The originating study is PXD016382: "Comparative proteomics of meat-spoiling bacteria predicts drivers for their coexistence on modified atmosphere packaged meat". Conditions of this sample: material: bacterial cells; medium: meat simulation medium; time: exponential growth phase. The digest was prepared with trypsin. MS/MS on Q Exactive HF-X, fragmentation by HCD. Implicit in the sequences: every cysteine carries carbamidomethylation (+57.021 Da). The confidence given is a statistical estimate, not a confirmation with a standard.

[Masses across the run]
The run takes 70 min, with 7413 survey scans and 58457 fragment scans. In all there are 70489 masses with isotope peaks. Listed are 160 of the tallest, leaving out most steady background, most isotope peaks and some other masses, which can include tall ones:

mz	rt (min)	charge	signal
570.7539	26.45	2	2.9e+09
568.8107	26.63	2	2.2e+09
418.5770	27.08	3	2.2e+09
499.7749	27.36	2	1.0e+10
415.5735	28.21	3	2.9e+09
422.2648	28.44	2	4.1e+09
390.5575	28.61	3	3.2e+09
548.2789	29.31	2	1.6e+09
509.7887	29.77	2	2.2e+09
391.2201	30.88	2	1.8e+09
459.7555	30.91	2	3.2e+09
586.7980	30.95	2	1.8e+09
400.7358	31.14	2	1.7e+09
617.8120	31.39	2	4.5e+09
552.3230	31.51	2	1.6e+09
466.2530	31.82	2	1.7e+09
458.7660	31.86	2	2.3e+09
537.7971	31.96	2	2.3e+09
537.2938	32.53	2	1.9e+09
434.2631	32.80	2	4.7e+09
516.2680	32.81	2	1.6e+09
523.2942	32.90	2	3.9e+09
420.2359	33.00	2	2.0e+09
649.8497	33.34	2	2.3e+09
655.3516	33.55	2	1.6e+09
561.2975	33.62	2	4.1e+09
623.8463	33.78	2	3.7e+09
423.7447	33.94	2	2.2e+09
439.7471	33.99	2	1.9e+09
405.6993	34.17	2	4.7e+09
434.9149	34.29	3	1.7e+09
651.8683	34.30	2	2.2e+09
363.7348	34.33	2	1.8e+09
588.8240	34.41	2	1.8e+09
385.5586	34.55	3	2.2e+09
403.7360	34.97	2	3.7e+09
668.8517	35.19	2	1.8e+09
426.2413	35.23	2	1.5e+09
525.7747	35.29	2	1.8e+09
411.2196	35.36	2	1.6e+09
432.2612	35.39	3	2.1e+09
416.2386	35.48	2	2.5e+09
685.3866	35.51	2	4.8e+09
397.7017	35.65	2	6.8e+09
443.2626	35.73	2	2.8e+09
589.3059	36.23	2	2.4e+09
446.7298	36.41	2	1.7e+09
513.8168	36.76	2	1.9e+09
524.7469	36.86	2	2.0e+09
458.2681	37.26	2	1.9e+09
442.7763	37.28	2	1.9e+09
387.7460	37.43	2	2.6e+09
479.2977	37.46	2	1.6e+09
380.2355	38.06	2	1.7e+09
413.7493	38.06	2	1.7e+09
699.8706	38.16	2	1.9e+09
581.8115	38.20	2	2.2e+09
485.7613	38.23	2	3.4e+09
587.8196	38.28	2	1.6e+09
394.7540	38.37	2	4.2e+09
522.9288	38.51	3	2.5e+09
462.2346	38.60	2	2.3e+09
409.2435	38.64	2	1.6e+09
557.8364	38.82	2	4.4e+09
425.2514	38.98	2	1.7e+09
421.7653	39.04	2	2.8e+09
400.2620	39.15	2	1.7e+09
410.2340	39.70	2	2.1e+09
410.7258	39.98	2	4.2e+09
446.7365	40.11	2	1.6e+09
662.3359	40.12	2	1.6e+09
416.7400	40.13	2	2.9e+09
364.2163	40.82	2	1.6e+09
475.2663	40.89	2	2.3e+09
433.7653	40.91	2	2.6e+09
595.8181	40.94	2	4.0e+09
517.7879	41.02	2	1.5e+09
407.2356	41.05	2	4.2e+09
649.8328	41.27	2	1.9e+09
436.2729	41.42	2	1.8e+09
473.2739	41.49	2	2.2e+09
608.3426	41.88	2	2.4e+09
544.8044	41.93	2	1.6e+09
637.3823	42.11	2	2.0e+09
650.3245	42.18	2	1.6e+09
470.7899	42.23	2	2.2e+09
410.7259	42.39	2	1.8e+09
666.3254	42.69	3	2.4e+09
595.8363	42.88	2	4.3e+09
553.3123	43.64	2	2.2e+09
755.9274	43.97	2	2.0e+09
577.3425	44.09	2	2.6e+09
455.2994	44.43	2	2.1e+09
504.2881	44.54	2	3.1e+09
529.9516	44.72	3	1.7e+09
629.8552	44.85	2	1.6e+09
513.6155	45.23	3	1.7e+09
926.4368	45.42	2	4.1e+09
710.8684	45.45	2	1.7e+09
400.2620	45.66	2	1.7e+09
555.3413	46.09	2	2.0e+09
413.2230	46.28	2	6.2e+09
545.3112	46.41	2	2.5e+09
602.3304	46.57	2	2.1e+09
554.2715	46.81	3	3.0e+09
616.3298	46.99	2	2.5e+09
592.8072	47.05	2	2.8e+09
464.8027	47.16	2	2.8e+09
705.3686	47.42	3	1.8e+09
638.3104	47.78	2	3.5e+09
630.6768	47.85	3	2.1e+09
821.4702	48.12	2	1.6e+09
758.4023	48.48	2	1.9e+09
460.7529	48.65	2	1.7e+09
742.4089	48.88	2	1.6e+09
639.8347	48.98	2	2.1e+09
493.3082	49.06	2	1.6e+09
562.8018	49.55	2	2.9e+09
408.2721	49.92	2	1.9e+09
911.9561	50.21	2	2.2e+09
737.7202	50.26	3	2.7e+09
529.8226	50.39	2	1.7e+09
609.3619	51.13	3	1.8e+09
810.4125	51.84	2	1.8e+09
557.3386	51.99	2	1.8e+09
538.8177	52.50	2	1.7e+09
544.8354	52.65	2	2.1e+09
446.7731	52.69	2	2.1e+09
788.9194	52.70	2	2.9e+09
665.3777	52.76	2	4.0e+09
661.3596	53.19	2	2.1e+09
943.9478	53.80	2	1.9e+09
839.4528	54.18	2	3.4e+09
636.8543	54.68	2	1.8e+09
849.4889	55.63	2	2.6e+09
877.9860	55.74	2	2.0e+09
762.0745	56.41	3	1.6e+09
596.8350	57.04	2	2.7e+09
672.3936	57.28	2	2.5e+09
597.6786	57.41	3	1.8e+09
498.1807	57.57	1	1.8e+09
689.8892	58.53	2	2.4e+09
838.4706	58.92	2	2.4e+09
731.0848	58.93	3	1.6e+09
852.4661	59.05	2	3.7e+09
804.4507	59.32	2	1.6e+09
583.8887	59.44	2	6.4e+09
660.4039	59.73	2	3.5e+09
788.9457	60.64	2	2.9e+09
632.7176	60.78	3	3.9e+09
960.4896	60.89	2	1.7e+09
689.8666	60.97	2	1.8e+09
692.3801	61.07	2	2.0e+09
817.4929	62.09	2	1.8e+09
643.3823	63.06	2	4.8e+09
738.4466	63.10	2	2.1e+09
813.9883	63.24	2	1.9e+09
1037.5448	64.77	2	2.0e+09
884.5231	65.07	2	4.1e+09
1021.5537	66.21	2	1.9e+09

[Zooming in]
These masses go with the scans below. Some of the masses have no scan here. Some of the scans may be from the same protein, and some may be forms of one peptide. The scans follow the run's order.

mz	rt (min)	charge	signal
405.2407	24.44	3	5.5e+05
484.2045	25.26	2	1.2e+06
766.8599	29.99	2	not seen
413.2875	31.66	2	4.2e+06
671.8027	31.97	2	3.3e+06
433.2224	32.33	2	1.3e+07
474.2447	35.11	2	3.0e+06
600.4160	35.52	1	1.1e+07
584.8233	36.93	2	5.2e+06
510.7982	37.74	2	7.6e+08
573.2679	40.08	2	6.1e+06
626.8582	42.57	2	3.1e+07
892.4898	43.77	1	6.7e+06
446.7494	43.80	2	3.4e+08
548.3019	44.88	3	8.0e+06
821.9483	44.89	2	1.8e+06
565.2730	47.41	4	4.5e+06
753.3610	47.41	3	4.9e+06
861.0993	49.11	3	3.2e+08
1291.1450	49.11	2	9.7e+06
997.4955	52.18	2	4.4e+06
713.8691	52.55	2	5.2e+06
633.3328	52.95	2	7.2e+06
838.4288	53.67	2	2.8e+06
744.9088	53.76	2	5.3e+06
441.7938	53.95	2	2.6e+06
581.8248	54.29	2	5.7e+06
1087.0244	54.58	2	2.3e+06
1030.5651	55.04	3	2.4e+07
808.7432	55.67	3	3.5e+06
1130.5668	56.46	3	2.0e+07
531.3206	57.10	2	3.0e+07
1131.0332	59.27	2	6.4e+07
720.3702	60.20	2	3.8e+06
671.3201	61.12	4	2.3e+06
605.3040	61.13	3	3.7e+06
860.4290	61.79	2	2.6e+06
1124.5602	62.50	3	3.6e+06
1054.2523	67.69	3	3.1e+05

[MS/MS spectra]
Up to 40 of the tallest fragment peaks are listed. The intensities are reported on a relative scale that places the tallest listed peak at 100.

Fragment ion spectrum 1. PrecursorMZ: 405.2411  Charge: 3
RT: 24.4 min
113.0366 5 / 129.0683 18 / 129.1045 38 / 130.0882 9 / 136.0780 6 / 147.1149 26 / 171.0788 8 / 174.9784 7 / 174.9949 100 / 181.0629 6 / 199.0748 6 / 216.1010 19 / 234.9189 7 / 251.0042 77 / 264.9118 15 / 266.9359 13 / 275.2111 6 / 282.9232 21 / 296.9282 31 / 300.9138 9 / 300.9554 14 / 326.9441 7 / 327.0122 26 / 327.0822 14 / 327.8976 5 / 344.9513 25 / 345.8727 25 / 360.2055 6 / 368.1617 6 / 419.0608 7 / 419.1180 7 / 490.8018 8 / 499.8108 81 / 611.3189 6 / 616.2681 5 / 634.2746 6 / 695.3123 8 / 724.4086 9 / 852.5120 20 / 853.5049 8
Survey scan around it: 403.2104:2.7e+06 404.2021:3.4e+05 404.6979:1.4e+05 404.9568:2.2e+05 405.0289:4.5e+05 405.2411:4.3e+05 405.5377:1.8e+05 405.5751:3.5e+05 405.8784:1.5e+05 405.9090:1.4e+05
Peptide candidates: no peptide assigned

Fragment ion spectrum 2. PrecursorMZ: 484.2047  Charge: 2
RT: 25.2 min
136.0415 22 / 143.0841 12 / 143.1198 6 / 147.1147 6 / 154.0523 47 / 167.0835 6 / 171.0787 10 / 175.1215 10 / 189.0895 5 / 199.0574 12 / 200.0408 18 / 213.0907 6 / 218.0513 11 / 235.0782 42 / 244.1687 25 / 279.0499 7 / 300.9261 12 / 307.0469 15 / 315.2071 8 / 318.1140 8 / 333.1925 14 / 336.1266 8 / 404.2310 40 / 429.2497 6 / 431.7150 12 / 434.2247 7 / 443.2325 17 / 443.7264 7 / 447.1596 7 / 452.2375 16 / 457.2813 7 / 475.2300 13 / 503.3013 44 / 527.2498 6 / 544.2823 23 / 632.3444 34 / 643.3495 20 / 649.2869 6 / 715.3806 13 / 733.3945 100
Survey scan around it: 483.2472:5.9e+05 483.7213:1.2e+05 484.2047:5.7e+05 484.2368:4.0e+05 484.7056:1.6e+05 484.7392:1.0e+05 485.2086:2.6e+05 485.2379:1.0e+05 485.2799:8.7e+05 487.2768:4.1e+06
Peptide candidates: no peptide assigned

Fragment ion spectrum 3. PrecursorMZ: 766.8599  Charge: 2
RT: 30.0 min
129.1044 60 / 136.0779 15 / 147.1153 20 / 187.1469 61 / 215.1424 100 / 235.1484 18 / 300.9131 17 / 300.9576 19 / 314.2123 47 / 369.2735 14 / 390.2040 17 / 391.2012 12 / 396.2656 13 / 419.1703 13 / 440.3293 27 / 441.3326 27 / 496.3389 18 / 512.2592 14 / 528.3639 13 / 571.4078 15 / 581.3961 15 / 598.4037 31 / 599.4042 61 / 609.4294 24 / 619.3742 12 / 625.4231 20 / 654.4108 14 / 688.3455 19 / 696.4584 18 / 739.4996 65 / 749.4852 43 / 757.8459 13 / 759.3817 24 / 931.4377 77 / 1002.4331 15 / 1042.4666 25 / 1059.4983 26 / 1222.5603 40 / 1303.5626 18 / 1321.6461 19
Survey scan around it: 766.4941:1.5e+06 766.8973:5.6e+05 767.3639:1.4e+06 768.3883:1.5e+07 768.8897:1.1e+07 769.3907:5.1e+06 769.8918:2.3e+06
Peptide candidates:
  KTATESSSNDFSMK	very likely, 90%
Fragment annotation: 147.12 y1; 512.26 y4; 757.85 p-H2O 2+; 1002.43 y9; 1303.56 y12

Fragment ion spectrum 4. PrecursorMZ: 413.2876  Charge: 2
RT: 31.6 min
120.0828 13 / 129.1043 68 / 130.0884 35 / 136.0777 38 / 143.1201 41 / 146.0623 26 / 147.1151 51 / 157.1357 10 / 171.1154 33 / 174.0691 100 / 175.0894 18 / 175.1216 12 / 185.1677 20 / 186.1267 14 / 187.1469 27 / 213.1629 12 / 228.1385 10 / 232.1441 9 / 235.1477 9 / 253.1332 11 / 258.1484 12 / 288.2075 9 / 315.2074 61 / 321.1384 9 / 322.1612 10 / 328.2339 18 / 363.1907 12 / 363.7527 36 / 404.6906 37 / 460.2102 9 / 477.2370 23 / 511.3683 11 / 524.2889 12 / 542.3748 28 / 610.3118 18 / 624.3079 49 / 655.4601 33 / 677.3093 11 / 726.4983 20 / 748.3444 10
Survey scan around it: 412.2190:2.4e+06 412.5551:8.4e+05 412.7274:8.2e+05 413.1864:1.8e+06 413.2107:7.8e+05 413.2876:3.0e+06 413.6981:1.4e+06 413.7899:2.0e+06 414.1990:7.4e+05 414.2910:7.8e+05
Peptide candidates:
  VAIKVPAK	near certain, 99%
Fragment annotation: 129.10 y1-H2O; 130.09 y1-NH3; 143.12 a2; 147.12 y1; 171.12 b2; 315.21 y3; 328.23 y6 2+; 363.75 y7 2+; 511.37 b5; 542.37 y5; 655.46 y6; 726.50 y7

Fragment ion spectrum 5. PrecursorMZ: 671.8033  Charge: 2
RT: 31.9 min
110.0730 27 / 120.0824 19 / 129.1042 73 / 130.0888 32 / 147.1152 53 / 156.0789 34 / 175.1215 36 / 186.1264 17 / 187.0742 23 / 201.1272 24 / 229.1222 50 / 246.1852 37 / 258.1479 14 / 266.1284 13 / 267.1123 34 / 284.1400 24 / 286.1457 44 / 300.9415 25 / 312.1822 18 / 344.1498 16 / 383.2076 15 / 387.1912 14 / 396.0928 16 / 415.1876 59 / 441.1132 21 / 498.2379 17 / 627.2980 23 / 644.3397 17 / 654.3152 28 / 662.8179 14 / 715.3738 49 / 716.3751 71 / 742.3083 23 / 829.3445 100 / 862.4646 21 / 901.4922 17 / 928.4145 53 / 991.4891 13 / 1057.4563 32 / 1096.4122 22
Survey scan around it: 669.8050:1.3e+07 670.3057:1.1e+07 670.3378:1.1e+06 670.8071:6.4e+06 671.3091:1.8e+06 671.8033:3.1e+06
Peptide candidates:
  ADVEVSDEDVQH	near certain, 99%
Fragment annotation: 110.07 immonium H; 156.08 y1; 187.07 b2; 258.15 a3; 266.13 y2-H2O; 267.11 y2-NH3; 284.14 y2; 286.15 b3; 344.15 DVE internal; 383.21 y3; 387.19 a4; 415.19 b4; 498.24 y4; 742.31 y6; 829.34 y7; 928.41 y8; 1057.46 y9

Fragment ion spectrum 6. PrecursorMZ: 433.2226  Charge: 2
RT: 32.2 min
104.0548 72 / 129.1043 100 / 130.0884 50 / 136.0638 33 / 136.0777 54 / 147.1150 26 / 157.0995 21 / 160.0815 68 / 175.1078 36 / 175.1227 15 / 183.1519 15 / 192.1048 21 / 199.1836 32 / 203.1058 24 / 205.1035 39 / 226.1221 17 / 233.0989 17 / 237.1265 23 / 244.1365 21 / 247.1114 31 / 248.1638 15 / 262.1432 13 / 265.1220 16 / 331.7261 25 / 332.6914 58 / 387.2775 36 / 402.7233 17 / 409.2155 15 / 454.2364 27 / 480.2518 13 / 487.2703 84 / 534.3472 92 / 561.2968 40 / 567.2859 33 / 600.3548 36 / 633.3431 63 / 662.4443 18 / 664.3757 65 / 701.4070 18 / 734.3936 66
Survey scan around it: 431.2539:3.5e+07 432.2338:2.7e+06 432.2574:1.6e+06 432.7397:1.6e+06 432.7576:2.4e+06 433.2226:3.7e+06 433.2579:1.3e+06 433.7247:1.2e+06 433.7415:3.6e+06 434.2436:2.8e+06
Peptide candidates:
  MTAQWTK	toss-up, 60%
  something unlisted	toss-up, 40%
Fragment annotation: 104.05 immonium M; 129.10 y1-H2O; 130.09 y1-NH3; 147.12 y1; 205.10 a2; 233.10 b2; 248.16 y2; 633.34 y5; 734.39 y6

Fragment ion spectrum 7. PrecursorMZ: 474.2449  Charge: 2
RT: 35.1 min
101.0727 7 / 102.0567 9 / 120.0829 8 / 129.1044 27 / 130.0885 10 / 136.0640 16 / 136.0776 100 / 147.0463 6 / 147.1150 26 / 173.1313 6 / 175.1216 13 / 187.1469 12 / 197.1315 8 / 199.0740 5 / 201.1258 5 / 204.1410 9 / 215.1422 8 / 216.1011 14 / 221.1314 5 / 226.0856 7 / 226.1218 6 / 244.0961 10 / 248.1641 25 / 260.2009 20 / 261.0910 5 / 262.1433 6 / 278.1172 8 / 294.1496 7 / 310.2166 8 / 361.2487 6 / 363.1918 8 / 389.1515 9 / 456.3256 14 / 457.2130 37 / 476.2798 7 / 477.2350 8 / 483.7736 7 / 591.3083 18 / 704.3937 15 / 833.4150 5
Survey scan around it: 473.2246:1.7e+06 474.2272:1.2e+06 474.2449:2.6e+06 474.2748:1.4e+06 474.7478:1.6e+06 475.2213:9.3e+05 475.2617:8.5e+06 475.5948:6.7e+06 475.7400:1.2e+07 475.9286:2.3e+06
Peptide candidates:
  NELDIDTK	near certain, 99%
Fragment annotation: 102.06 immonium E; 129.10 y1-H2O; 130.09 y1-NH3; 147.12 y1; 216.10 a2; 226.09 b2-H2O; 244.10 b2; 248.16 y2; 363.19 y3; 476.28 y4; 591.31 y5; 704.39 y6

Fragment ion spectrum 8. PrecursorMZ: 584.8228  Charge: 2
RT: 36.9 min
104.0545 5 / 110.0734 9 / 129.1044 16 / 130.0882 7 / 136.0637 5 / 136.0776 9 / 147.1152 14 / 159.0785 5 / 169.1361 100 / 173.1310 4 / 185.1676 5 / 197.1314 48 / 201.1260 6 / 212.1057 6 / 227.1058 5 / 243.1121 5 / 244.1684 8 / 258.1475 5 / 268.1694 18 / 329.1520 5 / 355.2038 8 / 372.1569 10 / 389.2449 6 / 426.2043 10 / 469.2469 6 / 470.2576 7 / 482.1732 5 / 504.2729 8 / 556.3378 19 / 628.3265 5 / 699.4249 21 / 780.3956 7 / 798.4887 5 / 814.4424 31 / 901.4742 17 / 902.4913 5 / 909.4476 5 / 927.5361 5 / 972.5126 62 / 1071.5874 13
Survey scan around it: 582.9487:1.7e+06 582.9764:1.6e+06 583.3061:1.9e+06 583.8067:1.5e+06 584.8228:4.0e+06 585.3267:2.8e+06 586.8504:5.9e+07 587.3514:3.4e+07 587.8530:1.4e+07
Peptide candidates:
  PVASPNVDIEK	near certain, 99%
Fragment annotation: 129.10 y1-H2O; 130.09 y1-NH3; 147.12 y1; 159.08 AS internal; 169.14 a2; 197.13 b2; 212.11 PN internal; 258.15 y2-H2O; 268.17 b3; 329.15 NVD internal; 355.20 b4; 389.24 y3; 426.20 PNVD internal; 504.27 y4; 780.40 b8; 814.44 y7; 901.47 y8; 972.51 y9; 1071.59 y10

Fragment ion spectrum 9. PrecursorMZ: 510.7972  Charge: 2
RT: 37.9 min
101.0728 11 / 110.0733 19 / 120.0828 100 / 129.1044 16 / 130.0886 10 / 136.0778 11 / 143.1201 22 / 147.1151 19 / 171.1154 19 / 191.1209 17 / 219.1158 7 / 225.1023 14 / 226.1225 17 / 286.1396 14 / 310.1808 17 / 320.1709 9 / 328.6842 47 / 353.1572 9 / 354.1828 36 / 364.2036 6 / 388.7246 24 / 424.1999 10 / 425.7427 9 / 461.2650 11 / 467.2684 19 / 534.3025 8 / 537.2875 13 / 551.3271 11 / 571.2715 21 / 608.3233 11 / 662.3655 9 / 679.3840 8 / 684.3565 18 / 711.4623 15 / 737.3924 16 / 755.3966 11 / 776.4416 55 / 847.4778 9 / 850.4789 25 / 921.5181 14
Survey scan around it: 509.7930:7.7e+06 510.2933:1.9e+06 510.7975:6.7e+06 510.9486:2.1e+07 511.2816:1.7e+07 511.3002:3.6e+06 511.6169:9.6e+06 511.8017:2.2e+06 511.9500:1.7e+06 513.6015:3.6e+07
Peptide candidates:
  VALDEAFKK	near certain, 98%
Fragment annotation: 120.08 immonium F; 129.10 y1-H2O; 130.09 y1-NH3; 143.12 a2; 147.12 y1; 171.12 b2; 425.74 y7 2+; 461.27 y8 2+; 737.39 y6; 850.48 y7; 921.52 y8

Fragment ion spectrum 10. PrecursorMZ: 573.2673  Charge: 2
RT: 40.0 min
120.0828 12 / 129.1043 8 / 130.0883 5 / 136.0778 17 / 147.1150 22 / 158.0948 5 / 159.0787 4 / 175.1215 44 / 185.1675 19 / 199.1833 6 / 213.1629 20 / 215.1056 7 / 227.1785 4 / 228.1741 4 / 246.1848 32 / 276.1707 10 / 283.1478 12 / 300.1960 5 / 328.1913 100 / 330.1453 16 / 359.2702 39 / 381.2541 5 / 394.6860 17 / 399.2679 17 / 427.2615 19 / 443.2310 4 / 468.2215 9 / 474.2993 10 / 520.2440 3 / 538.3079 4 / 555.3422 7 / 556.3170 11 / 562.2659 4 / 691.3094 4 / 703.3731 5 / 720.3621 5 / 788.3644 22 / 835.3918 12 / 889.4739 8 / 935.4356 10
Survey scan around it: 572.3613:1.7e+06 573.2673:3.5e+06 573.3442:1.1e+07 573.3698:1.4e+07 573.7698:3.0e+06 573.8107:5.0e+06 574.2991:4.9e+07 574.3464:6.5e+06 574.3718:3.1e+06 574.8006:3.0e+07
Peptide candidates:
  YFDSLSEER	near certain, 99%
Fragment annotation: 120.08 immonium F; 136.08 immonium Y; 158.09 y1-NH3; 175.12 y1; 283.15 a2; 520.24 y4; 720.36 y6; 835.39 y7

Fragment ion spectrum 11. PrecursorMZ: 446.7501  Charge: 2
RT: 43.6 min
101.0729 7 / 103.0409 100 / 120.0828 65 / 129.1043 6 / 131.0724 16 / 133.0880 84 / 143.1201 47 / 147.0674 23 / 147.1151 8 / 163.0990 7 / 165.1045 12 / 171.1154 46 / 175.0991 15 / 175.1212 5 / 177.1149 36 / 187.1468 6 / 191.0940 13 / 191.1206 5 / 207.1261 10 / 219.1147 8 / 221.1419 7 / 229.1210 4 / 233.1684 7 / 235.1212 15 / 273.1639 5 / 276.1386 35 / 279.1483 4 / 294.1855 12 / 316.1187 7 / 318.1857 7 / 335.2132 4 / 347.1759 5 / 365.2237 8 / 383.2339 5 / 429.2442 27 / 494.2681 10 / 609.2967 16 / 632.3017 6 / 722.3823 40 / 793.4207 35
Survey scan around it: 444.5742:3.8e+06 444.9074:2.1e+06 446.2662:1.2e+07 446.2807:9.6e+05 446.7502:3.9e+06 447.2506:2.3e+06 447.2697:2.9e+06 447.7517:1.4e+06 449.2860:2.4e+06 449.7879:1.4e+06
Against scan 9, this peptide measures about 128.09 Da lighter. Shared peaks include that scan's b2 and y1. Shifted by that mass: scan 9's y6 to 609.30 (y5 here), y7 to 722.38 (y6 here), y8 to 793.42 (y7 here).
Peptide candidates:
  VALDEAFK	near certain, 99%
Fragment annotation: 120.08 immonium F; 129.10 y1-H2O; 143.12 a2; 147.12 y1; 171.12 b2; 294.19 y2; 316.12 DEA internal; 365.22 y3; 494.27 y4; 609.30 y5; 722.38 y6; 793.42 y7

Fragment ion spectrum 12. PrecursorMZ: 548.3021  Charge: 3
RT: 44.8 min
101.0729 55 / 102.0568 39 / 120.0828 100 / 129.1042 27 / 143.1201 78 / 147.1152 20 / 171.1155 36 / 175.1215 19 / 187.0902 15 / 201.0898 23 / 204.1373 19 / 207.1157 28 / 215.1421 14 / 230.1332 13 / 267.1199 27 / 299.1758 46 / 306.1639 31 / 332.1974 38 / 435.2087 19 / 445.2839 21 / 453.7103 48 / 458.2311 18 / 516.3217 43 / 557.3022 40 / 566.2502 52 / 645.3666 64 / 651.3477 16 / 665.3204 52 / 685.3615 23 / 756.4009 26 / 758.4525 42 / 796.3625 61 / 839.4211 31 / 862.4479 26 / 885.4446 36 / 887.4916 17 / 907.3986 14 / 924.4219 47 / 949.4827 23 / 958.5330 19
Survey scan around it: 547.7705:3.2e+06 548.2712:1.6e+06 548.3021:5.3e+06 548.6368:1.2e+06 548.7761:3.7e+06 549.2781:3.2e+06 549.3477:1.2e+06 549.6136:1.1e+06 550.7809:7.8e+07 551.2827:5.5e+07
Peptide candidates:
  KAEEVQAEIEALGQK	near certain, 99%
Fragment annotation: 101.07 immonium Q; 102.06 immonium E; 129.10 y1-H2O; 147.12 y1; 299.18 VQA internal; 332.20 y3; 445.28 y4; 458.23 b4; 516.32 y5; 557.30 b5; 645.37 y6; 685.36 b6; 756.40 b7; 758.45 y7; 885.44 b8; 887.49 y8; 958.53 y9

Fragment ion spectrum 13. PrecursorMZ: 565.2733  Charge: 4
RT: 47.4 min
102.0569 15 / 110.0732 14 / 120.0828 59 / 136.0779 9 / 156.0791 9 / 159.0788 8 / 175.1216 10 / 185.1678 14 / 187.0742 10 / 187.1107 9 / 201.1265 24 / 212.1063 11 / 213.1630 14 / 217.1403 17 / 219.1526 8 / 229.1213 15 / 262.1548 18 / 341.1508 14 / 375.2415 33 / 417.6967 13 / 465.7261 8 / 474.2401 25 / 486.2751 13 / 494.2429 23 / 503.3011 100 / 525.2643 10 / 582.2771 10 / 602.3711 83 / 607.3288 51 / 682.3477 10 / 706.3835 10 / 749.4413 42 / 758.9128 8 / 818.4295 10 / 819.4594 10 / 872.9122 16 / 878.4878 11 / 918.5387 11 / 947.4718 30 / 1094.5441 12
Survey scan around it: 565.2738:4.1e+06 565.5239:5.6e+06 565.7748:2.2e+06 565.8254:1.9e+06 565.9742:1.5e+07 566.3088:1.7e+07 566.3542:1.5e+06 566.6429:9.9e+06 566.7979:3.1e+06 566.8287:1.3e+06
Peptide candidates: no reliable match

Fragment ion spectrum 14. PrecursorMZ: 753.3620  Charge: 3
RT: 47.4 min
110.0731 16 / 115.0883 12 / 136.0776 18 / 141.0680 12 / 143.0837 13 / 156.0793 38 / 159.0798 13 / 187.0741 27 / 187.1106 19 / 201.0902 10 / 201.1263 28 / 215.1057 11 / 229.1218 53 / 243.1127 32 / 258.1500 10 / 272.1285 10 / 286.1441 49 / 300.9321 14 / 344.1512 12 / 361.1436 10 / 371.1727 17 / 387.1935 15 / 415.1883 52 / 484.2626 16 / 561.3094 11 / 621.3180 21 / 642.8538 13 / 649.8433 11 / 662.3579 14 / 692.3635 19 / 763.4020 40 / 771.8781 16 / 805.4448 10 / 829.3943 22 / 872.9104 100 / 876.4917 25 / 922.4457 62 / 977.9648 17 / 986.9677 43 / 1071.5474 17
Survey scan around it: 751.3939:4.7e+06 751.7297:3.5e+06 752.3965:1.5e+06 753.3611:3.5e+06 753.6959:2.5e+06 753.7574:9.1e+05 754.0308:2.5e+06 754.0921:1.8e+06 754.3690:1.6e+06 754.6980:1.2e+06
Against scan 5, the neutral mass is about 915.47 Da heavier. Shared peaks include that scan's b2, b3, b4 and y1.
Peptide candidates:
  ADVEVSDEDVQHELAHLQSH	near certain, 99%
Fragment annotation: 110.07 immonium H; 156.08 y1; 159.08 a2; 187.07 b2; 187.11 VS internal; 201.13 VE-CO internal; 215.11 DV internal; 229.12 VE internal; 243.11 y2; 258.15 a3; 286.14 b3; 344.15 DVE internal; 371.17 y3; 387.19 a4; 415.19 b4; 484.26 y4; 621.32 y5; 649.84 y11 2+; 692.36 y6; 771.88 y13 2+; 805.44 y7; 829.39 y14 2+; 872.91 y15 2+; 922.45 y16 2+; 977.96 y17-H2O 2+; 986.97 y17 2+; 1071.55 y9

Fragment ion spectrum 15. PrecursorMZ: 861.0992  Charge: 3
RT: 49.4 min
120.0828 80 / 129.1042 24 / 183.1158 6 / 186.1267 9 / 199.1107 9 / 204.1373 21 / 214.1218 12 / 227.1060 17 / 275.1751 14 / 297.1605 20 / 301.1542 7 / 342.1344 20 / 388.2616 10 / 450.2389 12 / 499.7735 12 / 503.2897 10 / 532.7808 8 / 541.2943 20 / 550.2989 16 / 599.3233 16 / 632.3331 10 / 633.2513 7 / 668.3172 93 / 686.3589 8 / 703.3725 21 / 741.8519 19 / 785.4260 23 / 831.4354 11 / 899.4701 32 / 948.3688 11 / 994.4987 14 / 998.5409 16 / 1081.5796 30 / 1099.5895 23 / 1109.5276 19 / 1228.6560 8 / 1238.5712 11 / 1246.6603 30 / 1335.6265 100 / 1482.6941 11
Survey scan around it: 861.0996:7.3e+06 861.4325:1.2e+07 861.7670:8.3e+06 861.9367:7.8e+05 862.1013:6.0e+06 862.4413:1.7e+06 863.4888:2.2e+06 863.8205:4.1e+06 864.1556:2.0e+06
Peptide candidates:
  KAGENVSVNVTFPEDYQAEDLAGK	near certain, 99%
Fragment annotation: 120.08 immonium F; 129.10 y1-H2O; 183.12 b2-NH3; 186.13 y2-H2O; 199.11 PE-CO internal; 204.14 y2; 214.12 NV internal; 227.11 PE internal; 275.18 y3; 301.15 NVS internal; 342.13 PED internal; 388.26 y4; 450.24 b9 2+; 499.77 b10 2+; 503.29 y5; 541.29 b11-H2O 2+; 550.30 b11 2+; 599.32 b6; 632.33 y6; 668.32 y12 2+; 686.36 b7; 703.37 y7; 741.85 y13 2+; 785.43 b8; 831.44 y8; 899.47 b9; 994.50 y9; 998.54 b10; 1081.58 b11-H2O; 1099.59 b11; 1109.53 y10; 1228.66 b12-H2O; 1238.57 y11; 1246.66 b12; 1335.63 y12; 1482.69 y13

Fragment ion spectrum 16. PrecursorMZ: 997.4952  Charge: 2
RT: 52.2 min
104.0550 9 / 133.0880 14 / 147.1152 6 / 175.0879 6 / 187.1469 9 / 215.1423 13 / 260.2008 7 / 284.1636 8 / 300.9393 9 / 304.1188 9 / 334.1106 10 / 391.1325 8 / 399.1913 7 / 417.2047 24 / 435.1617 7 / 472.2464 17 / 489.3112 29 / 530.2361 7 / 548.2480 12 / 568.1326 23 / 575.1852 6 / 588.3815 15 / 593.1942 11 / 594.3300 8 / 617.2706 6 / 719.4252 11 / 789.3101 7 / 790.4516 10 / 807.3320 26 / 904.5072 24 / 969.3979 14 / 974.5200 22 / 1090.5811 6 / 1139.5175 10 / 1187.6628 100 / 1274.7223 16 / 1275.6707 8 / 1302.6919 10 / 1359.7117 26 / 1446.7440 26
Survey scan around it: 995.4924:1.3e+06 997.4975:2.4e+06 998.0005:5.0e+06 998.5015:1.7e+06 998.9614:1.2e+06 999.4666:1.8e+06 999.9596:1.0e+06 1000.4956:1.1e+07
Peptide candidates:
  LTSDMSGDPSVNAMVTQLK	near certain, 99%
Fragment annotation: 104.06 immonium M; 147.12 y1; 187.15 a2; 215.14 b2; 260.20 y2; 284.16 b3-H2O; 304.12 TSD internal; 334.11 SDM internal; 391.13 DMSG internal; 399.19 b4-H2O; 417.20 b4; 435.16 TSDM internal; 489.31 y4; 530.24 b5-H2O; 548.25 b5; 588.38 y5; 594.33 y11 2+; 617.27 b6-H2O; 719.43 y6; 807.33 b8; 904.51 y8; 1187.66 y11; 1302.69 y12; 1359.71 y13; 1446.74 y14

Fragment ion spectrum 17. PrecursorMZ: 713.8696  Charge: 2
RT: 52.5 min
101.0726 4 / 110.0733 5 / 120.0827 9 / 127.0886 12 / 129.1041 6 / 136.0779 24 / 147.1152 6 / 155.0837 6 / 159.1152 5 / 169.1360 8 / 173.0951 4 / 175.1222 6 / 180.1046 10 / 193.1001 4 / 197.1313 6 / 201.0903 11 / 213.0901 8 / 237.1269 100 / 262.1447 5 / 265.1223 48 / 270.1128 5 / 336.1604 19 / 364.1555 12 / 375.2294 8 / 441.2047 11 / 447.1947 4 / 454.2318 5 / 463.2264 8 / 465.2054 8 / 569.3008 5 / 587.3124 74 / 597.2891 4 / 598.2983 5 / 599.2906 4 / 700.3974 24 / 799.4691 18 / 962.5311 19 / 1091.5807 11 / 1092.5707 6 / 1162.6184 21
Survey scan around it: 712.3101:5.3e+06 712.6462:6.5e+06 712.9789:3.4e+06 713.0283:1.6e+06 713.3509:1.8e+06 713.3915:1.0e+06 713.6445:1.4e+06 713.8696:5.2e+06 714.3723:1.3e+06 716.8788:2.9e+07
Peptide candidates:
  TYAEYVIPDLDK	near certain, 99%
Fragment annotation: 129.10 y1-H2O; 136.08 immonium Y; 147.12 y1; 173.10 AE-CO internal; 201.09 AE internal; 213.09 PD internal; 237.13 a2; 262.14 y2; 265.12 b2; 336.16 b3; 364.16 YAE internal; 375.23 y3; 441.20 PDLD internal; 447.19 b4-H2O; 463.23 AEYV internal; 465.21 b4; 569.30 y5-H2O; 587.31 y5; 700.40 y6; 799.47 y7; 962.53 y8; 1091.58 y9; 1162.62 y10

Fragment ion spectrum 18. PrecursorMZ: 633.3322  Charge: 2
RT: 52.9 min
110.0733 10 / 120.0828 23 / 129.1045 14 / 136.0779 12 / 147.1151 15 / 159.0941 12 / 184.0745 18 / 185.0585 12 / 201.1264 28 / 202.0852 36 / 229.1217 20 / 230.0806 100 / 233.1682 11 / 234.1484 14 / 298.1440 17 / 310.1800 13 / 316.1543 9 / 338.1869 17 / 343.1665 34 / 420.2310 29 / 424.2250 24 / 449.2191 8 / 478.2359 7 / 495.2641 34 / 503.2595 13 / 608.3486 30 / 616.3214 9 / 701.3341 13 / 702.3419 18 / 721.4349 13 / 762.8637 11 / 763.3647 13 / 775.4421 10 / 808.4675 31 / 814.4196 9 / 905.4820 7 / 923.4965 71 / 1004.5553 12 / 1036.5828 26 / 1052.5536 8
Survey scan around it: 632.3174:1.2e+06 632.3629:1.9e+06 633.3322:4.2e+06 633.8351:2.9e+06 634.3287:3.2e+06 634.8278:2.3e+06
Peptide candidates:
  NDIDSLLANYK	near certain, 99%
Fragment annotation: 129.10 y1-H2O; 136.08 immonium Y; 147.12 y1; 201.13 SL internal; 202.09 a2; 229.12 DI internal; 230.08 b2; 298.14 IDS-H2O internal; 310.18 y2; 316.15 IDS internal; 343.17 b3; 424.23 y3; 478.24 y4-NH3; 495.26 y4; 608.35 y5; 721.43 y6; 808.47 y7; 905.48 y8-H2O; 923.50 y8; 1036.58 y9

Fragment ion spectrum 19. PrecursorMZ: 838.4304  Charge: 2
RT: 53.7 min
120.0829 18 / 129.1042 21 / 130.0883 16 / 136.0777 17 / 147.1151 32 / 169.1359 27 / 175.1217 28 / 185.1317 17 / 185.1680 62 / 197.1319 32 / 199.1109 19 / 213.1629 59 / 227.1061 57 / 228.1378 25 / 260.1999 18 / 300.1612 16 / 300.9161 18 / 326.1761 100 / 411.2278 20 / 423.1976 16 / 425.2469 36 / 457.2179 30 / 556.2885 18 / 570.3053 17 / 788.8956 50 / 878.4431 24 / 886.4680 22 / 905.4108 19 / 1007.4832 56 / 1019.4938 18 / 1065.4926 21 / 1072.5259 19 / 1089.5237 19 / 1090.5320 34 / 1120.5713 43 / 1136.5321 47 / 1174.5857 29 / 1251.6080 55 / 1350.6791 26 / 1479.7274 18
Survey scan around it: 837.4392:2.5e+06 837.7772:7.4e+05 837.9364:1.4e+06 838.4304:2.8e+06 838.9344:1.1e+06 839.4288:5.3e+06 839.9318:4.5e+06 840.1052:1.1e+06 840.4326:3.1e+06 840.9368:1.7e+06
Peptide candidates:
  VPEVMIEQETEMLK	near certain, 99%
Fragment annotation: 129.10 y1-H2O; 130.09 y1-NH3; 147.12 y1; 169.14 a2; 197.13 b2; 199.11 PE-CO internal; 227.11 PE internal; 260.20 y2; 326.18 b3; 425.25 b4; 457.22 PEVM internal; 556.29 b5; 570.31 PEVMI internal; 788.90 y13 2+; 878.44 y7; 1007.48 y8; 1120.57 y9; 1251.61 y10; 1350.68 y11; 1479.73 y12

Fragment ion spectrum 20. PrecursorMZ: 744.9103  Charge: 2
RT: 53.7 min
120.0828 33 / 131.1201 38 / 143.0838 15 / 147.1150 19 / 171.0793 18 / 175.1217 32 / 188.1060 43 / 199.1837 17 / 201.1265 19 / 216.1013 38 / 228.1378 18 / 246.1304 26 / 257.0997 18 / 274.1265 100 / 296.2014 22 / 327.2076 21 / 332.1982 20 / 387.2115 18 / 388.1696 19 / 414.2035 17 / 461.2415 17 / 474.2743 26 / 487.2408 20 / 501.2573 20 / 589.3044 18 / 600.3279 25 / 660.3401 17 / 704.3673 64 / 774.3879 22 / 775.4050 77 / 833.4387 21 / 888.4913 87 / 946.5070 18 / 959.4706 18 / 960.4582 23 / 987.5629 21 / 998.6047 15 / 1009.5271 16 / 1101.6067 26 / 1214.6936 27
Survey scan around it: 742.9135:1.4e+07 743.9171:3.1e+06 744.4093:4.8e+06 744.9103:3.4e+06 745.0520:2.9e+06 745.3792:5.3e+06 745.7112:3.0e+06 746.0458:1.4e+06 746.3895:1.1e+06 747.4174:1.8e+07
Peptide candidates:
  LCLNVLAGSVENAK isolated at M+1	very likely, 90%
Fragment annotation: 147.12 y1; 201.13 y2-NH3; 228.14 LN internal; 246.13 a2; 274.13 b2; 327.21 LNV internal; 332.20 y3; 387.21 b3; 388.17 CLN internal; 414.20 VENA internal; 461.24 y4; 487.24 CLNV internal; 501.26 b4; 600.33 b5; 704.37 y7; 775.41 y8; 888.49 y9; 987.56 y10; 1101.61 y11; 1214.69 y12
Probable co-eluting peptide: NTFGSYLHGALLANNADLADR (3+, m/z 745.05): 175.12 y1; 216.10 b2; 474.27 y4; 589.30 y5; 660.34 y6; 774.39 y7; 959.47 y9

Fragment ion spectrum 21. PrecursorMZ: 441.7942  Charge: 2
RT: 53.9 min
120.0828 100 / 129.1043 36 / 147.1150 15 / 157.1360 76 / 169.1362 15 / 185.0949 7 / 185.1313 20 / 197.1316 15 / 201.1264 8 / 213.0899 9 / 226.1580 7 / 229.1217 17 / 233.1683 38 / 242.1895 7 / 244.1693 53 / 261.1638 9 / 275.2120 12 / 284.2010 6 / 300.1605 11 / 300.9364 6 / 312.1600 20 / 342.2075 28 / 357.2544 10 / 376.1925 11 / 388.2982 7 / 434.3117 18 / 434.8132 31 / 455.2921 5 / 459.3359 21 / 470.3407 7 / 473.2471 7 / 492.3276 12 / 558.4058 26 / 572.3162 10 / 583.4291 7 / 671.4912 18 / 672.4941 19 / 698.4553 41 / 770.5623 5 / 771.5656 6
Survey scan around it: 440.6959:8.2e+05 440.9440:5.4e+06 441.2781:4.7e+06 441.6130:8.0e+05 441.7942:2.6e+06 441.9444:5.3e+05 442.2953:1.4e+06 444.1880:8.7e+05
Peptide candidates:
  ALDILLPK	near certain, 99%
Fragment annotation: 129.10 y1-H2O; 147.12 y1; 157.14 a2; 185.13 b2; 226.16 y2-H2O; 244.17 y2; 300.16 b3; 342.21 LDI internal; 357.25 y3; 455.29 LDIL internal; 470.34 y4; 583.43 y5; 698.46 y6

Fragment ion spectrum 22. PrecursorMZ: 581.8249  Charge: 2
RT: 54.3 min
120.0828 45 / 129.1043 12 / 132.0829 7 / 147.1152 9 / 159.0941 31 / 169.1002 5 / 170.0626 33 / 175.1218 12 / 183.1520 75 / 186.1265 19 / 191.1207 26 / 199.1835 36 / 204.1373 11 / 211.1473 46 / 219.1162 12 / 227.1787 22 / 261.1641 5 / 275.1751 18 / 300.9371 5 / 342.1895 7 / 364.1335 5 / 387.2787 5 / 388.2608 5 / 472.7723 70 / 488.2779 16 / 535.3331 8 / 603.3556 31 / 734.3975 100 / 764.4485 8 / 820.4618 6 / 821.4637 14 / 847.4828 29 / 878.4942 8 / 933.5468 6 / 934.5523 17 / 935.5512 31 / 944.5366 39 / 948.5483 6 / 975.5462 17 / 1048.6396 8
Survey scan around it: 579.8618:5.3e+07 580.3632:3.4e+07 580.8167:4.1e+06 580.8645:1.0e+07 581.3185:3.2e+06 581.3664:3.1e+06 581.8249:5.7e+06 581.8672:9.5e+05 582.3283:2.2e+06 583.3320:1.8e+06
Peptide candidates:
  FAPIMSEVIR	near certain, 99%
Fragment annotation: 120.08 immonium F; 169.10 AP internal; 175.12 y1; 183.15 PI-CO internal; 191.12 a2; 211.15 PI internal; 219.12 b2; 342.19 PIM internal; 387.28 y3; 472.77 y8 2+; 603.36 y5; 734.40 y6; 847.48 y7; 944.54 y8

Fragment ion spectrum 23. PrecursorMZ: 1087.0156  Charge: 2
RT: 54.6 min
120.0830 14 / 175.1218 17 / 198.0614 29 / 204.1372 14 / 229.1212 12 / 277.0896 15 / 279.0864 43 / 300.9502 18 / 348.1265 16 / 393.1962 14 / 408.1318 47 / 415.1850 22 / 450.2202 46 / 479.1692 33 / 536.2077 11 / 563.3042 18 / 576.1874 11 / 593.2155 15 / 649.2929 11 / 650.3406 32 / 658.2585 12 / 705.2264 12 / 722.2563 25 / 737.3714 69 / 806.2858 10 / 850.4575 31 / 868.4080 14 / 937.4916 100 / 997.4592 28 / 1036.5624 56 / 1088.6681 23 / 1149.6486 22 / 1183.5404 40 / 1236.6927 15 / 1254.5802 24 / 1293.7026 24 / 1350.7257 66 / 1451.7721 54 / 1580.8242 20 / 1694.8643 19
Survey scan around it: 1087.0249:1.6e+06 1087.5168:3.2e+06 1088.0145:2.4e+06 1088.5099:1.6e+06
Peptide candidates:
  M(+15.99)MEANETGGSIVSLSSLGSMR	toss-up, 55%
  MM(+15.99)EANETGGSIVSLSSLGSMR	toss-up, 40%
The fragments leave the site open.
Fragment annotation (top candidate): 175.12 y1; 279.09 b2; 393.20 y3; 408.13 b3; 450.22 y4; 479.17 b4; 563.30 y5; 576.19 b5-NH3; 593.22 b5; 650.34 y6; 658.26 b6-CH4SO; 705.23 b6-NH3; 722.26 b6; 737.37 y7; 806.29 b7-NH3; 850.46 y8; 937.49 y9; 1036.56 y10; 1149.65 y11; 1293.70 y13; 1350.73 y14; 1451.77 y15; 1580.82 y16; 1694.86 y17

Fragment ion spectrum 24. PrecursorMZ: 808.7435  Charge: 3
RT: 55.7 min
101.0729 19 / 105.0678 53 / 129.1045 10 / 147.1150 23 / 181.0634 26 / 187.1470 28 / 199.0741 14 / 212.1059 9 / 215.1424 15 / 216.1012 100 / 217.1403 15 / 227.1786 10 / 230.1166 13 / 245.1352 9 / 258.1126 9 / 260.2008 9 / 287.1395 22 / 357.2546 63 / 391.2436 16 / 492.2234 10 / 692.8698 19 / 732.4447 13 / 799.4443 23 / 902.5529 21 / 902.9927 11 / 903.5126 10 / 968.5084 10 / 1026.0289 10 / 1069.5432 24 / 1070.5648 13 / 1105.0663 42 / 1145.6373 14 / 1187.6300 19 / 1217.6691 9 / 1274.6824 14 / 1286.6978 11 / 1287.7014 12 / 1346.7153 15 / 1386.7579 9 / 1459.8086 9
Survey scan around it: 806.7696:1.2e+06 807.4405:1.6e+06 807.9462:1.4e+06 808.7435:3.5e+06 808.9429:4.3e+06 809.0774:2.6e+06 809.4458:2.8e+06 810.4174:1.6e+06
Peptide candidates:
  SQASDMTMLIEFDKNEQVPIK	near certain, 99%
Fragment annotation: 101.07 immonium Q; 129.10 y1-H2O; 147.12 y1; 199.07 b2-NH3; 216.10 b2; 217.14 ML-CO internal; 227.18 LI internal; 230.12 EQ-CO internal; 245.14 ML internal; 258.11 EQ internal; 260.20 y2; 287.14 b3; 357.25 y3; 902.99 y15 2+; 968.51 y16 2+; 1026.03 y17 2+; 1069.54 y18 2+; 1105.07 y19 2+; 1217.67 y10; 1346.72 y11; 1459.81 y12

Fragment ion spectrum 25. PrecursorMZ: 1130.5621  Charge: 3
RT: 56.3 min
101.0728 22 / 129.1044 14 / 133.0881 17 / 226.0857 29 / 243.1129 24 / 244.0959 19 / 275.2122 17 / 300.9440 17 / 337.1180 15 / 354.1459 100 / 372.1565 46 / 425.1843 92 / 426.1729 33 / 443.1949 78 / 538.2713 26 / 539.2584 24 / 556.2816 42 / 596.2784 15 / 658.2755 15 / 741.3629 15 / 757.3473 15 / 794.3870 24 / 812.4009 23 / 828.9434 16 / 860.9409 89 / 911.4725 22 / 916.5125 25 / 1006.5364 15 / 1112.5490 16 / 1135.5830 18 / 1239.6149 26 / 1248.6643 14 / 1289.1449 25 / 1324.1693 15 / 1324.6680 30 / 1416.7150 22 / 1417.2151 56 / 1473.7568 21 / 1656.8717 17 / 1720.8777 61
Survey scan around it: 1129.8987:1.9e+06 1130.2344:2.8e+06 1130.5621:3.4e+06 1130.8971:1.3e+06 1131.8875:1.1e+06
Peptide candidates:
  ENQALGQAVEN(+0.98)AEVDVPEVM(+15.99)IEQETEMLKK isolated at M+1	very likely, 90%
Fragment annotation: 101.07 immonium Q; 129.10 y1-H2O; 226.09 b2-H2O; 243.11 NQ internal; 244.10 b2; 275.21 y2; 354.15 b3-H2O; 372.16 b3; 425.18 b4-H2O; 426.17 b4-NH3; 443.19 b4; 538.27 b5-H2O; 539.26 b5-NH3; 556.28 b5; 596.28 b6-NH3; 741.36 b7; 794.39 b8-H2O; 812.40 b8; 828.94 y14-CH4SO 2+; 860.94 y14 2+; 911.47 b9; 1006.54 y8; 1135.58 y9; 1239.61 y21 2+; 1248.66 y10; 1289.14 y22 2+; 1324.67 y23 2+; 1656.87 y14-CH4SO; 1720.88 y14

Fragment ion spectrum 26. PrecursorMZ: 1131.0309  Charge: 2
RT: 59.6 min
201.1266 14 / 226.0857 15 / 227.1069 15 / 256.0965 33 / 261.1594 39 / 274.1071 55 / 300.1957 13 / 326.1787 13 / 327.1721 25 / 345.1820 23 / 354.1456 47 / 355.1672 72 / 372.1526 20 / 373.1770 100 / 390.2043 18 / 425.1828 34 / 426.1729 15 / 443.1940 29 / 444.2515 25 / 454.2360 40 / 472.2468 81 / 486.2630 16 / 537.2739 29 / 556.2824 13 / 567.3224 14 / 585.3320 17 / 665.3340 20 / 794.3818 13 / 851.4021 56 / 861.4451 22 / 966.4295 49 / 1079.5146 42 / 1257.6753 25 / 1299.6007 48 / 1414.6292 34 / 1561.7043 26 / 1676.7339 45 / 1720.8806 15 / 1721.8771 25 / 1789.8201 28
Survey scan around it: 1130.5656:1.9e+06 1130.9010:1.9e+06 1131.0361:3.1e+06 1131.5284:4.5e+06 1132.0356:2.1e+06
Peptide candidates:
  GDTVVIDFDGYLDGEQFEGGK	near certain, 99%
Fragment annotation: 201.13 TV internal; 256.10 b3-H2O; 261.16 y3; 274.11 b3; 300.20 TVV internal; 345.18 a4; 355.17 b4-H2O; 373.18 b4; 390.20 y4; 444.25 a5; 454.24 b5-H2O; 472.25 b5; 537.27 y5; 567.32 b6-H2O; 585.33 b6; 665.33 y6; 794.38 y7; 851.40 y8; 966.43 y9; 1079.51 y10; 1299.60 y12; 1414.63 y13; 1561.70 y14; 1676.73 y15; 1789.82 y16

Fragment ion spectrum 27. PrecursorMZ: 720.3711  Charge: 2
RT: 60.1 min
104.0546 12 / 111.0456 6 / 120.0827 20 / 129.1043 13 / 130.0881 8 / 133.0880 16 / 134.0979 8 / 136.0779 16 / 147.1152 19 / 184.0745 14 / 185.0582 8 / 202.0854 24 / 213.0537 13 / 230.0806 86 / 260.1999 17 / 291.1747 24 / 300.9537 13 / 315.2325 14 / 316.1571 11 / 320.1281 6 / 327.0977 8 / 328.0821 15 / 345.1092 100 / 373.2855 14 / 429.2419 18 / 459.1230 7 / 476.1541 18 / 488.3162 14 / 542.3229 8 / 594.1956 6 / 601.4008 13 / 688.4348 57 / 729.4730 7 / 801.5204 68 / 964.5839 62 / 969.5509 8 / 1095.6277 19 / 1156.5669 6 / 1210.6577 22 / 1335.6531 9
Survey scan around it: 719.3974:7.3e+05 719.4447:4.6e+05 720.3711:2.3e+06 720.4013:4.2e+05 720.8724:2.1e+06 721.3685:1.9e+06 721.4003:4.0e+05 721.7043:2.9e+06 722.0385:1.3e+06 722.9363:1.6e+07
Peptide candidates:
  NDDMYLSLDILK	near certain, 99%
Fragment annotation: 104.05 immonium M; 129.10 y1-H2O; 130.09 y1-NH3; 136.08 immonium Y; 147.12 y1; 202.09 a2; 213.05 b2-NH3; 230.08 b2; 260.20 y2; 316.16 SLD internal; 327.10 b3-H2O; 328.08 b3-NH3; 345.11 b3; 373.29 y3; 429.24 LSLD internal; 459.12 b4-NH3; 476.15 b4; 488.32 y4; 601.40 y5; 688.43 y6; 801.52 y7; 964.58 y8; 1095.63 y9; 1210.66 y10

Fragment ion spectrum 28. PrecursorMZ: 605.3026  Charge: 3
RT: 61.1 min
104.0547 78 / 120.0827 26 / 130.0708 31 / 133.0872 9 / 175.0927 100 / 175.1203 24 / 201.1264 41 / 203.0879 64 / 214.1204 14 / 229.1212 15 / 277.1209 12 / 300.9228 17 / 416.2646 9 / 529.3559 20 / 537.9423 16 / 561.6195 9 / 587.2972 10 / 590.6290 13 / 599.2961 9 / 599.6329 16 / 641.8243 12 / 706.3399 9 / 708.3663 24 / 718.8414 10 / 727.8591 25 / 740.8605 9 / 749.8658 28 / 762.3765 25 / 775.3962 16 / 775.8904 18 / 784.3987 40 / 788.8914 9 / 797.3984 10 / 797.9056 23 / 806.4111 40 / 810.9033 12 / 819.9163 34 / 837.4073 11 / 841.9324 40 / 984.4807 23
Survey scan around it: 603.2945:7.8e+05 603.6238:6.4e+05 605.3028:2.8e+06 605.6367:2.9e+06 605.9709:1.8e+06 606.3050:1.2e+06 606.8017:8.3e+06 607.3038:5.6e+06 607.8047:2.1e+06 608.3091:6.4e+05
Peptide candidates:
  MALGDLTTVTEDLQIR with a calcium ion in place of two protons (+37.947 Da); the site is not settled	toss-up, 40%
  something unlisted	toss-up, 60%
Fragment annotation: 104.05 immonium M; 175.09 a2; 175.12 y1; 201.13 TV internal; 203.09 b2; 229.12 DL internal; 416.26 y3; 529.36 y4; 537.94 y14 3+; 561.62 y15 3+; 599.30 p-H2O 3+; 599.63 p-NH3 3+; 740.86 y13-H2O 2+; 749.87 y13 2+; 797.40 y14-H2O 2+; 797.91 y14-NH3 2+; 806.41 y14 2+; 841.93 y15 2+

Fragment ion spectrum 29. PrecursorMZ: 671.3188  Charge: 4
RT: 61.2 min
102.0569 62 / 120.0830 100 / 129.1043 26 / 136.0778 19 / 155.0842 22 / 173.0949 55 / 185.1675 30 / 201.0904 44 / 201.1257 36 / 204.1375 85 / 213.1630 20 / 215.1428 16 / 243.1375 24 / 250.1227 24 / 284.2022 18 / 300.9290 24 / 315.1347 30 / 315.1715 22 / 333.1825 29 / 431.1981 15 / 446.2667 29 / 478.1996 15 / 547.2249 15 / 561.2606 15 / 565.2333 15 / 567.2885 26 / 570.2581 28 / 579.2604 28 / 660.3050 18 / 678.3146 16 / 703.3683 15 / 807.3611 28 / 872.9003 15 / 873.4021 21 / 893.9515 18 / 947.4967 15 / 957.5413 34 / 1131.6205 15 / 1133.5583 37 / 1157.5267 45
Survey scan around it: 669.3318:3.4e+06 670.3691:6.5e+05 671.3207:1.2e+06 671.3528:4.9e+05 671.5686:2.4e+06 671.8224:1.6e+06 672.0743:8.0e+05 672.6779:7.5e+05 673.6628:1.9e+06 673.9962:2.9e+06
Peptide candidates:
  AENYSLELGSNSFIPGFEEQLEGK with an aluminium ion in place of three protons (+23.958 Da) (unlocalised)	toss-up, 40%
  something unlisted	toss-up, 60%
Fragment annotation: 102.06 immonium E; 120.08 immonium F; 129.10 y1-H2O; 136.08 immonium Y; 155.08 PG internal; 173.09 a2; 201.09 b2; 201.13 SL internal; 204.14 y2; 215.14 LE-CO internal; 243.14 LE internal; 315.13 b3; 315.17 y3-H2O; 333.18 y3; 446.27 y4; 478.20 b4; 547.22 b5-H2O; 565.23 b5; 570.26 y10-H2O 2+; 579.26 y10 2+; 660.31 b6-H2O; 678.31 b6; 703.37 y6; 807.36 b7; 872.90 y16-H2O 2+; 873.40 y16-NH3 2+; 1157.53 y10

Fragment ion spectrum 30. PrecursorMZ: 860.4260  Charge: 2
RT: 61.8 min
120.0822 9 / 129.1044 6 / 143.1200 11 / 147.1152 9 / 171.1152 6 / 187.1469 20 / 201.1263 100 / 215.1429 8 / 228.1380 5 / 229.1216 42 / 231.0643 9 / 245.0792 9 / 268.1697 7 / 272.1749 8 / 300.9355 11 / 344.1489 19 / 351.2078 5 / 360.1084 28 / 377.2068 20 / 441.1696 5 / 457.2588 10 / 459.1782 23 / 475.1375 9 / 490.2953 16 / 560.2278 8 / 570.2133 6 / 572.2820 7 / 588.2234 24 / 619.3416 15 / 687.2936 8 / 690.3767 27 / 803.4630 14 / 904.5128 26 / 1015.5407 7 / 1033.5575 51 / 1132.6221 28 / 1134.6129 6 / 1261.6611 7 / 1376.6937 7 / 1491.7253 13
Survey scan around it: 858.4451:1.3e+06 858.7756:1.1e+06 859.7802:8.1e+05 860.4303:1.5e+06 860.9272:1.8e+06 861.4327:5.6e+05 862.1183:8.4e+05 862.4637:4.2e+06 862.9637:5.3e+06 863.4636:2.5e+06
Peptide candidates:
  DIDN(+0.98)EVETLAELTEK	near certain, 99%
Fragment annotation: 129.10 y1-H2O; 147.12 y1; 187.15 TL-CO internal; 201.13 a2; 215.14 TL internal; 229.12 b2; 231.06 DN(+0.98) internal; 245.08 N(+0.98)E internal; 344.15 b3; 360.11 DN(+0.98)E internal; 377.21 y3; 441.17 b4-H2O; 459.18 b4; 490.30 y4; 560.23 a5; 570.21 b5-H2O; 588.22 b5; 619.34 y5; 687.29 b6; 690.38 y6; 803.46 y7; 904.51 y8; 1015.54 y9-H2O; 1033.56 y9; 1132.62 y10; 1261.66 y11; 1376.69 y12; 1491.73 y13

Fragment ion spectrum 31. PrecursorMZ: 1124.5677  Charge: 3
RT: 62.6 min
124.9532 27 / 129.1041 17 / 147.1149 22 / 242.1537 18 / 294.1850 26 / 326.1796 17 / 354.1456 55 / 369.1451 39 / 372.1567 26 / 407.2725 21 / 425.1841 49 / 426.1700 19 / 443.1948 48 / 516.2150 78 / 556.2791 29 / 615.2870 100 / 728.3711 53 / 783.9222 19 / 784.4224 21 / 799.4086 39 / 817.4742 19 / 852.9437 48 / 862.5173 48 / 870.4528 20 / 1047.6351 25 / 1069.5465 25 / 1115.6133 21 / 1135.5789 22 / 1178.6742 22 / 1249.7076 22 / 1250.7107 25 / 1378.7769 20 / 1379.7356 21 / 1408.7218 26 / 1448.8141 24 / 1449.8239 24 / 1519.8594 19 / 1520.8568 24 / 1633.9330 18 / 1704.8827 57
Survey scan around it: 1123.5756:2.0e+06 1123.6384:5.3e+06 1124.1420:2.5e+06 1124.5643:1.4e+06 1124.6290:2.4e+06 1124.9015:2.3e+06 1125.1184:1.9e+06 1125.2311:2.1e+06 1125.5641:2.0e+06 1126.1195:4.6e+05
Peptide candidates:
  ENQALGQAVENAEVDVPEVMIEQETEMLKK	toss-up, 60%
  something unlisted	toss-up, 40%
Fragment annotation: 129.10 y1-H2O; 147.11 y1; 242.15 ALG internal; 354.15 b3-H2O; 372.16 b3; 425.18 b4-H2O; 426.17 b4-NH3; 443.19 b4; 556.28 b5; 852.94 y14 2+; 1135.58 y9; 1704.88 y14

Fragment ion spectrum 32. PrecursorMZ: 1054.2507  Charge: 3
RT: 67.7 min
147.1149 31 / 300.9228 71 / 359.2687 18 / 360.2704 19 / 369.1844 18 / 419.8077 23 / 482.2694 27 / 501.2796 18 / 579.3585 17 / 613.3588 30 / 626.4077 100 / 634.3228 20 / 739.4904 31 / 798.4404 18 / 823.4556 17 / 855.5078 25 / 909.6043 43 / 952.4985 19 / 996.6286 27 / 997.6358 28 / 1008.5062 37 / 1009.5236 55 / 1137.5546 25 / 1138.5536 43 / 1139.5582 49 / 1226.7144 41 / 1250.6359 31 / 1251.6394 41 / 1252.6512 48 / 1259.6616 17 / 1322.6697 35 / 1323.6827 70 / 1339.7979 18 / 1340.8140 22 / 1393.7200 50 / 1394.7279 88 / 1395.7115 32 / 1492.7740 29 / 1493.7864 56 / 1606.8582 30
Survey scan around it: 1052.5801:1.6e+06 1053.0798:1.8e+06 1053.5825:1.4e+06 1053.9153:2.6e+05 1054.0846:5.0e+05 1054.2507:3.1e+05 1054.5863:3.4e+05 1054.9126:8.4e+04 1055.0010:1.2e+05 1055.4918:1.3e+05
Peptide candidates:
  FATEGKPVLGVCN(+0.98)GFQILTESGLLPGALIR isolated at M+2	likely, 80%
  FATEGKPVLGVCNGFQ(+0.98)ILTESGLLPGALIR isolated at M+2	long shot, 5%
  something unlisted	long shot, 15%
Fragment annotation (top candidate): 626.41 y6; 634.32 b6; 739.49 y7; 855.51 y16-H2O 2+; 909.60 y9; 996.63 y10; 997.64 y10 iso1; 1008.51 b19-H2O 2+; 1226.71 y12; 1259.66 b12; 1339.80 y13; 1492.77 b29 2+

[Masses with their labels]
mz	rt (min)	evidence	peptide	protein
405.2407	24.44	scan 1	unassigned	-
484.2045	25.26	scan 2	unassigned	-
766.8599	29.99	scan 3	KTATESSSNDFSMK	Lipoprotein (A0A1D2K100)
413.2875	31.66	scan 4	VAIKVPAK	Lipoprotein (A0A1D2K100)
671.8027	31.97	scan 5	ADVEVSDEDVQH	tig
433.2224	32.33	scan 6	MTAQWTK (uncertain)	tig, if the peptide is right
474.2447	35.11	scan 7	NELDIDTK	Lipoprotein (A0A1D2K100)
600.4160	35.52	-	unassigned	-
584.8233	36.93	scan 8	PVASPNVDIEK	tig
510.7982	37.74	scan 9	VALDEAFKK	tig
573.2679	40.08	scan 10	YFDSLSEER	Lipoprotein (A0A1D2K100)
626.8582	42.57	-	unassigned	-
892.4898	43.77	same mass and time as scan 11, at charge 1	VALDEAFK	tig
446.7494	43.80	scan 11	VALDEAFK	tig
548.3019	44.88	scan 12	KAEEVQAEIEALGQK	Enoyl-[acyl-carrier-protein] reductase FabL (A0A1D2KIT2)
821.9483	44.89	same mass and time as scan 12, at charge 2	KAEEVQAEIEALGQK	Enoyl-[acyl-carrier-protein] reductase FabL (A0A1D2KIT2)
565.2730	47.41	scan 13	unassigned	-
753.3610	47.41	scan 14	ADVEVSDEDVQHELAHLQSH	tig
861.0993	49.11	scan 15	KAGENVSVNVTFPEDYQAEDLAGK	tig
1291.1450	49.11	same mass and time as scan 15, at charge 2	KAGENVSVNVTFPEDYQAEDLAGK	tig
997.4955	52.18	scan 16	LTSDMSGDPSVNAMVTQLK	Lipoprotein (A0A1D2K100)
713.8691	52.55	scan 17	TYAEYVIPDLDK	Lipoprotein (A0A1D2K100)
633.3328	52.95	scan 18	NDIDSLLANYK	Lipoprotein (A0A1D2K100)
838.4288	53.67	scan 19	VPEVMIEQETEMLK	tig
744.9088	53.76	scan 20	LCLNVLAGSVENAK isolated at M+1	dgaF
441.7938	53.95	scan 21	ALDILLPK	tig
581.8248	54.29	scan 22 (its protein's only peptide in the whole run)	FAPIMSEVIR	purQ (rests on one peptide)
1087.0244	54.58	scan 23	M(+15.99)MEANETGGSIVSLSSLGSMR (site uncertain)	Enoyl-[acyl-carrier-protein] reductase FabL (A0A1D2KIT2)
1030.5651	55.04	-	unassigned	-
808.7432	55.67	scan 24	SQASDMTMLIEFDKNEQVPIK	Lipoprotein (A0A1D2K100)
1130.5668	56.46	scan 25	ENQALGQAVEN(+0.98)AEVDVPEVM(+15.99)IEQETEMLKK isolated at M+1	tig
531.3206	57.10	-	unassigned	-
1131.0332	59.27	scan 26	GDTVVIDFDGYLDGEQFEGGK	tig
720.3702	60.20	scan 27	NDDMYLSLDILK	Lipoprotein (A0A1D2K100)
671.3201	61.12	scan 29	AENYSLELGSNSFIPGFEEQLEGK, carrying an aluminium ion in place of three protons (+23.958 Da) at an undetermined site (only a guess)	tig, if the peptide is right
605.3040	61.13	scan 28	MALGDLTTVTEDLQIR and a calcium ion in place of two protons (+37.947 Da), position not fixed by the fragments (only a guess)	tig, if the peptide is right
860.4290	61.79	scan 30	DIDN(+0.98)EVETLAELTEK	tig
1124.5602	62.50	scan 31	ENQALGQAVENAEVDVPEVMIEQETEMLKK (uncertain)	tig, if the peptide is right
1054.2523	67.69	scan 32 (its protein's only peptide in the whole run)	FATEGKPVLGVCN(+0.98)GFQILTESGLLPGALIR isolated at M+2 (uncertain)	purQ (rests on one peptide)

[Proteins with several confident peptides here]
- Scans 3, 4, 7, 10, 16, 17, 18, 24 and 27: 9 peptides of Lipoprotein (CNY62_07430, A0A1D2K100). These scans cover residues 34-47, 53-71, 109-120, 154-161, 177-185, 218-229, 248-268, 283-290 and 343-353 of its 372 residues.
- Scans 5, 8, 9, 11, 14, 15, 19, 21, 25, 26 and 30: 11 peptides of Trigger factor (tig, A0A1D2L5E3). These scans cover residues 26-34, 67-74, 87-97, 129-148, 162-182, 207-230, 256-270 and 288-317 of its 426 residues. Scans 6, 28, 29 and 31 may belong here too.
- Scans 12 and 23: 2 peptides of Enoyl-[acyl-carrier-protein] reductase FabL (CNY62_10305, A0A1D2KIT2). These scans cover residues 39-53 and 125-145 of its 250 residues.
- Scans 22 and 32: 2 peptides of Phosphoribosylformylglycinamidine synthase subunit PurQ (purQ, A0A1D2K011). These scans cover residues 65-104 of its 226 residues.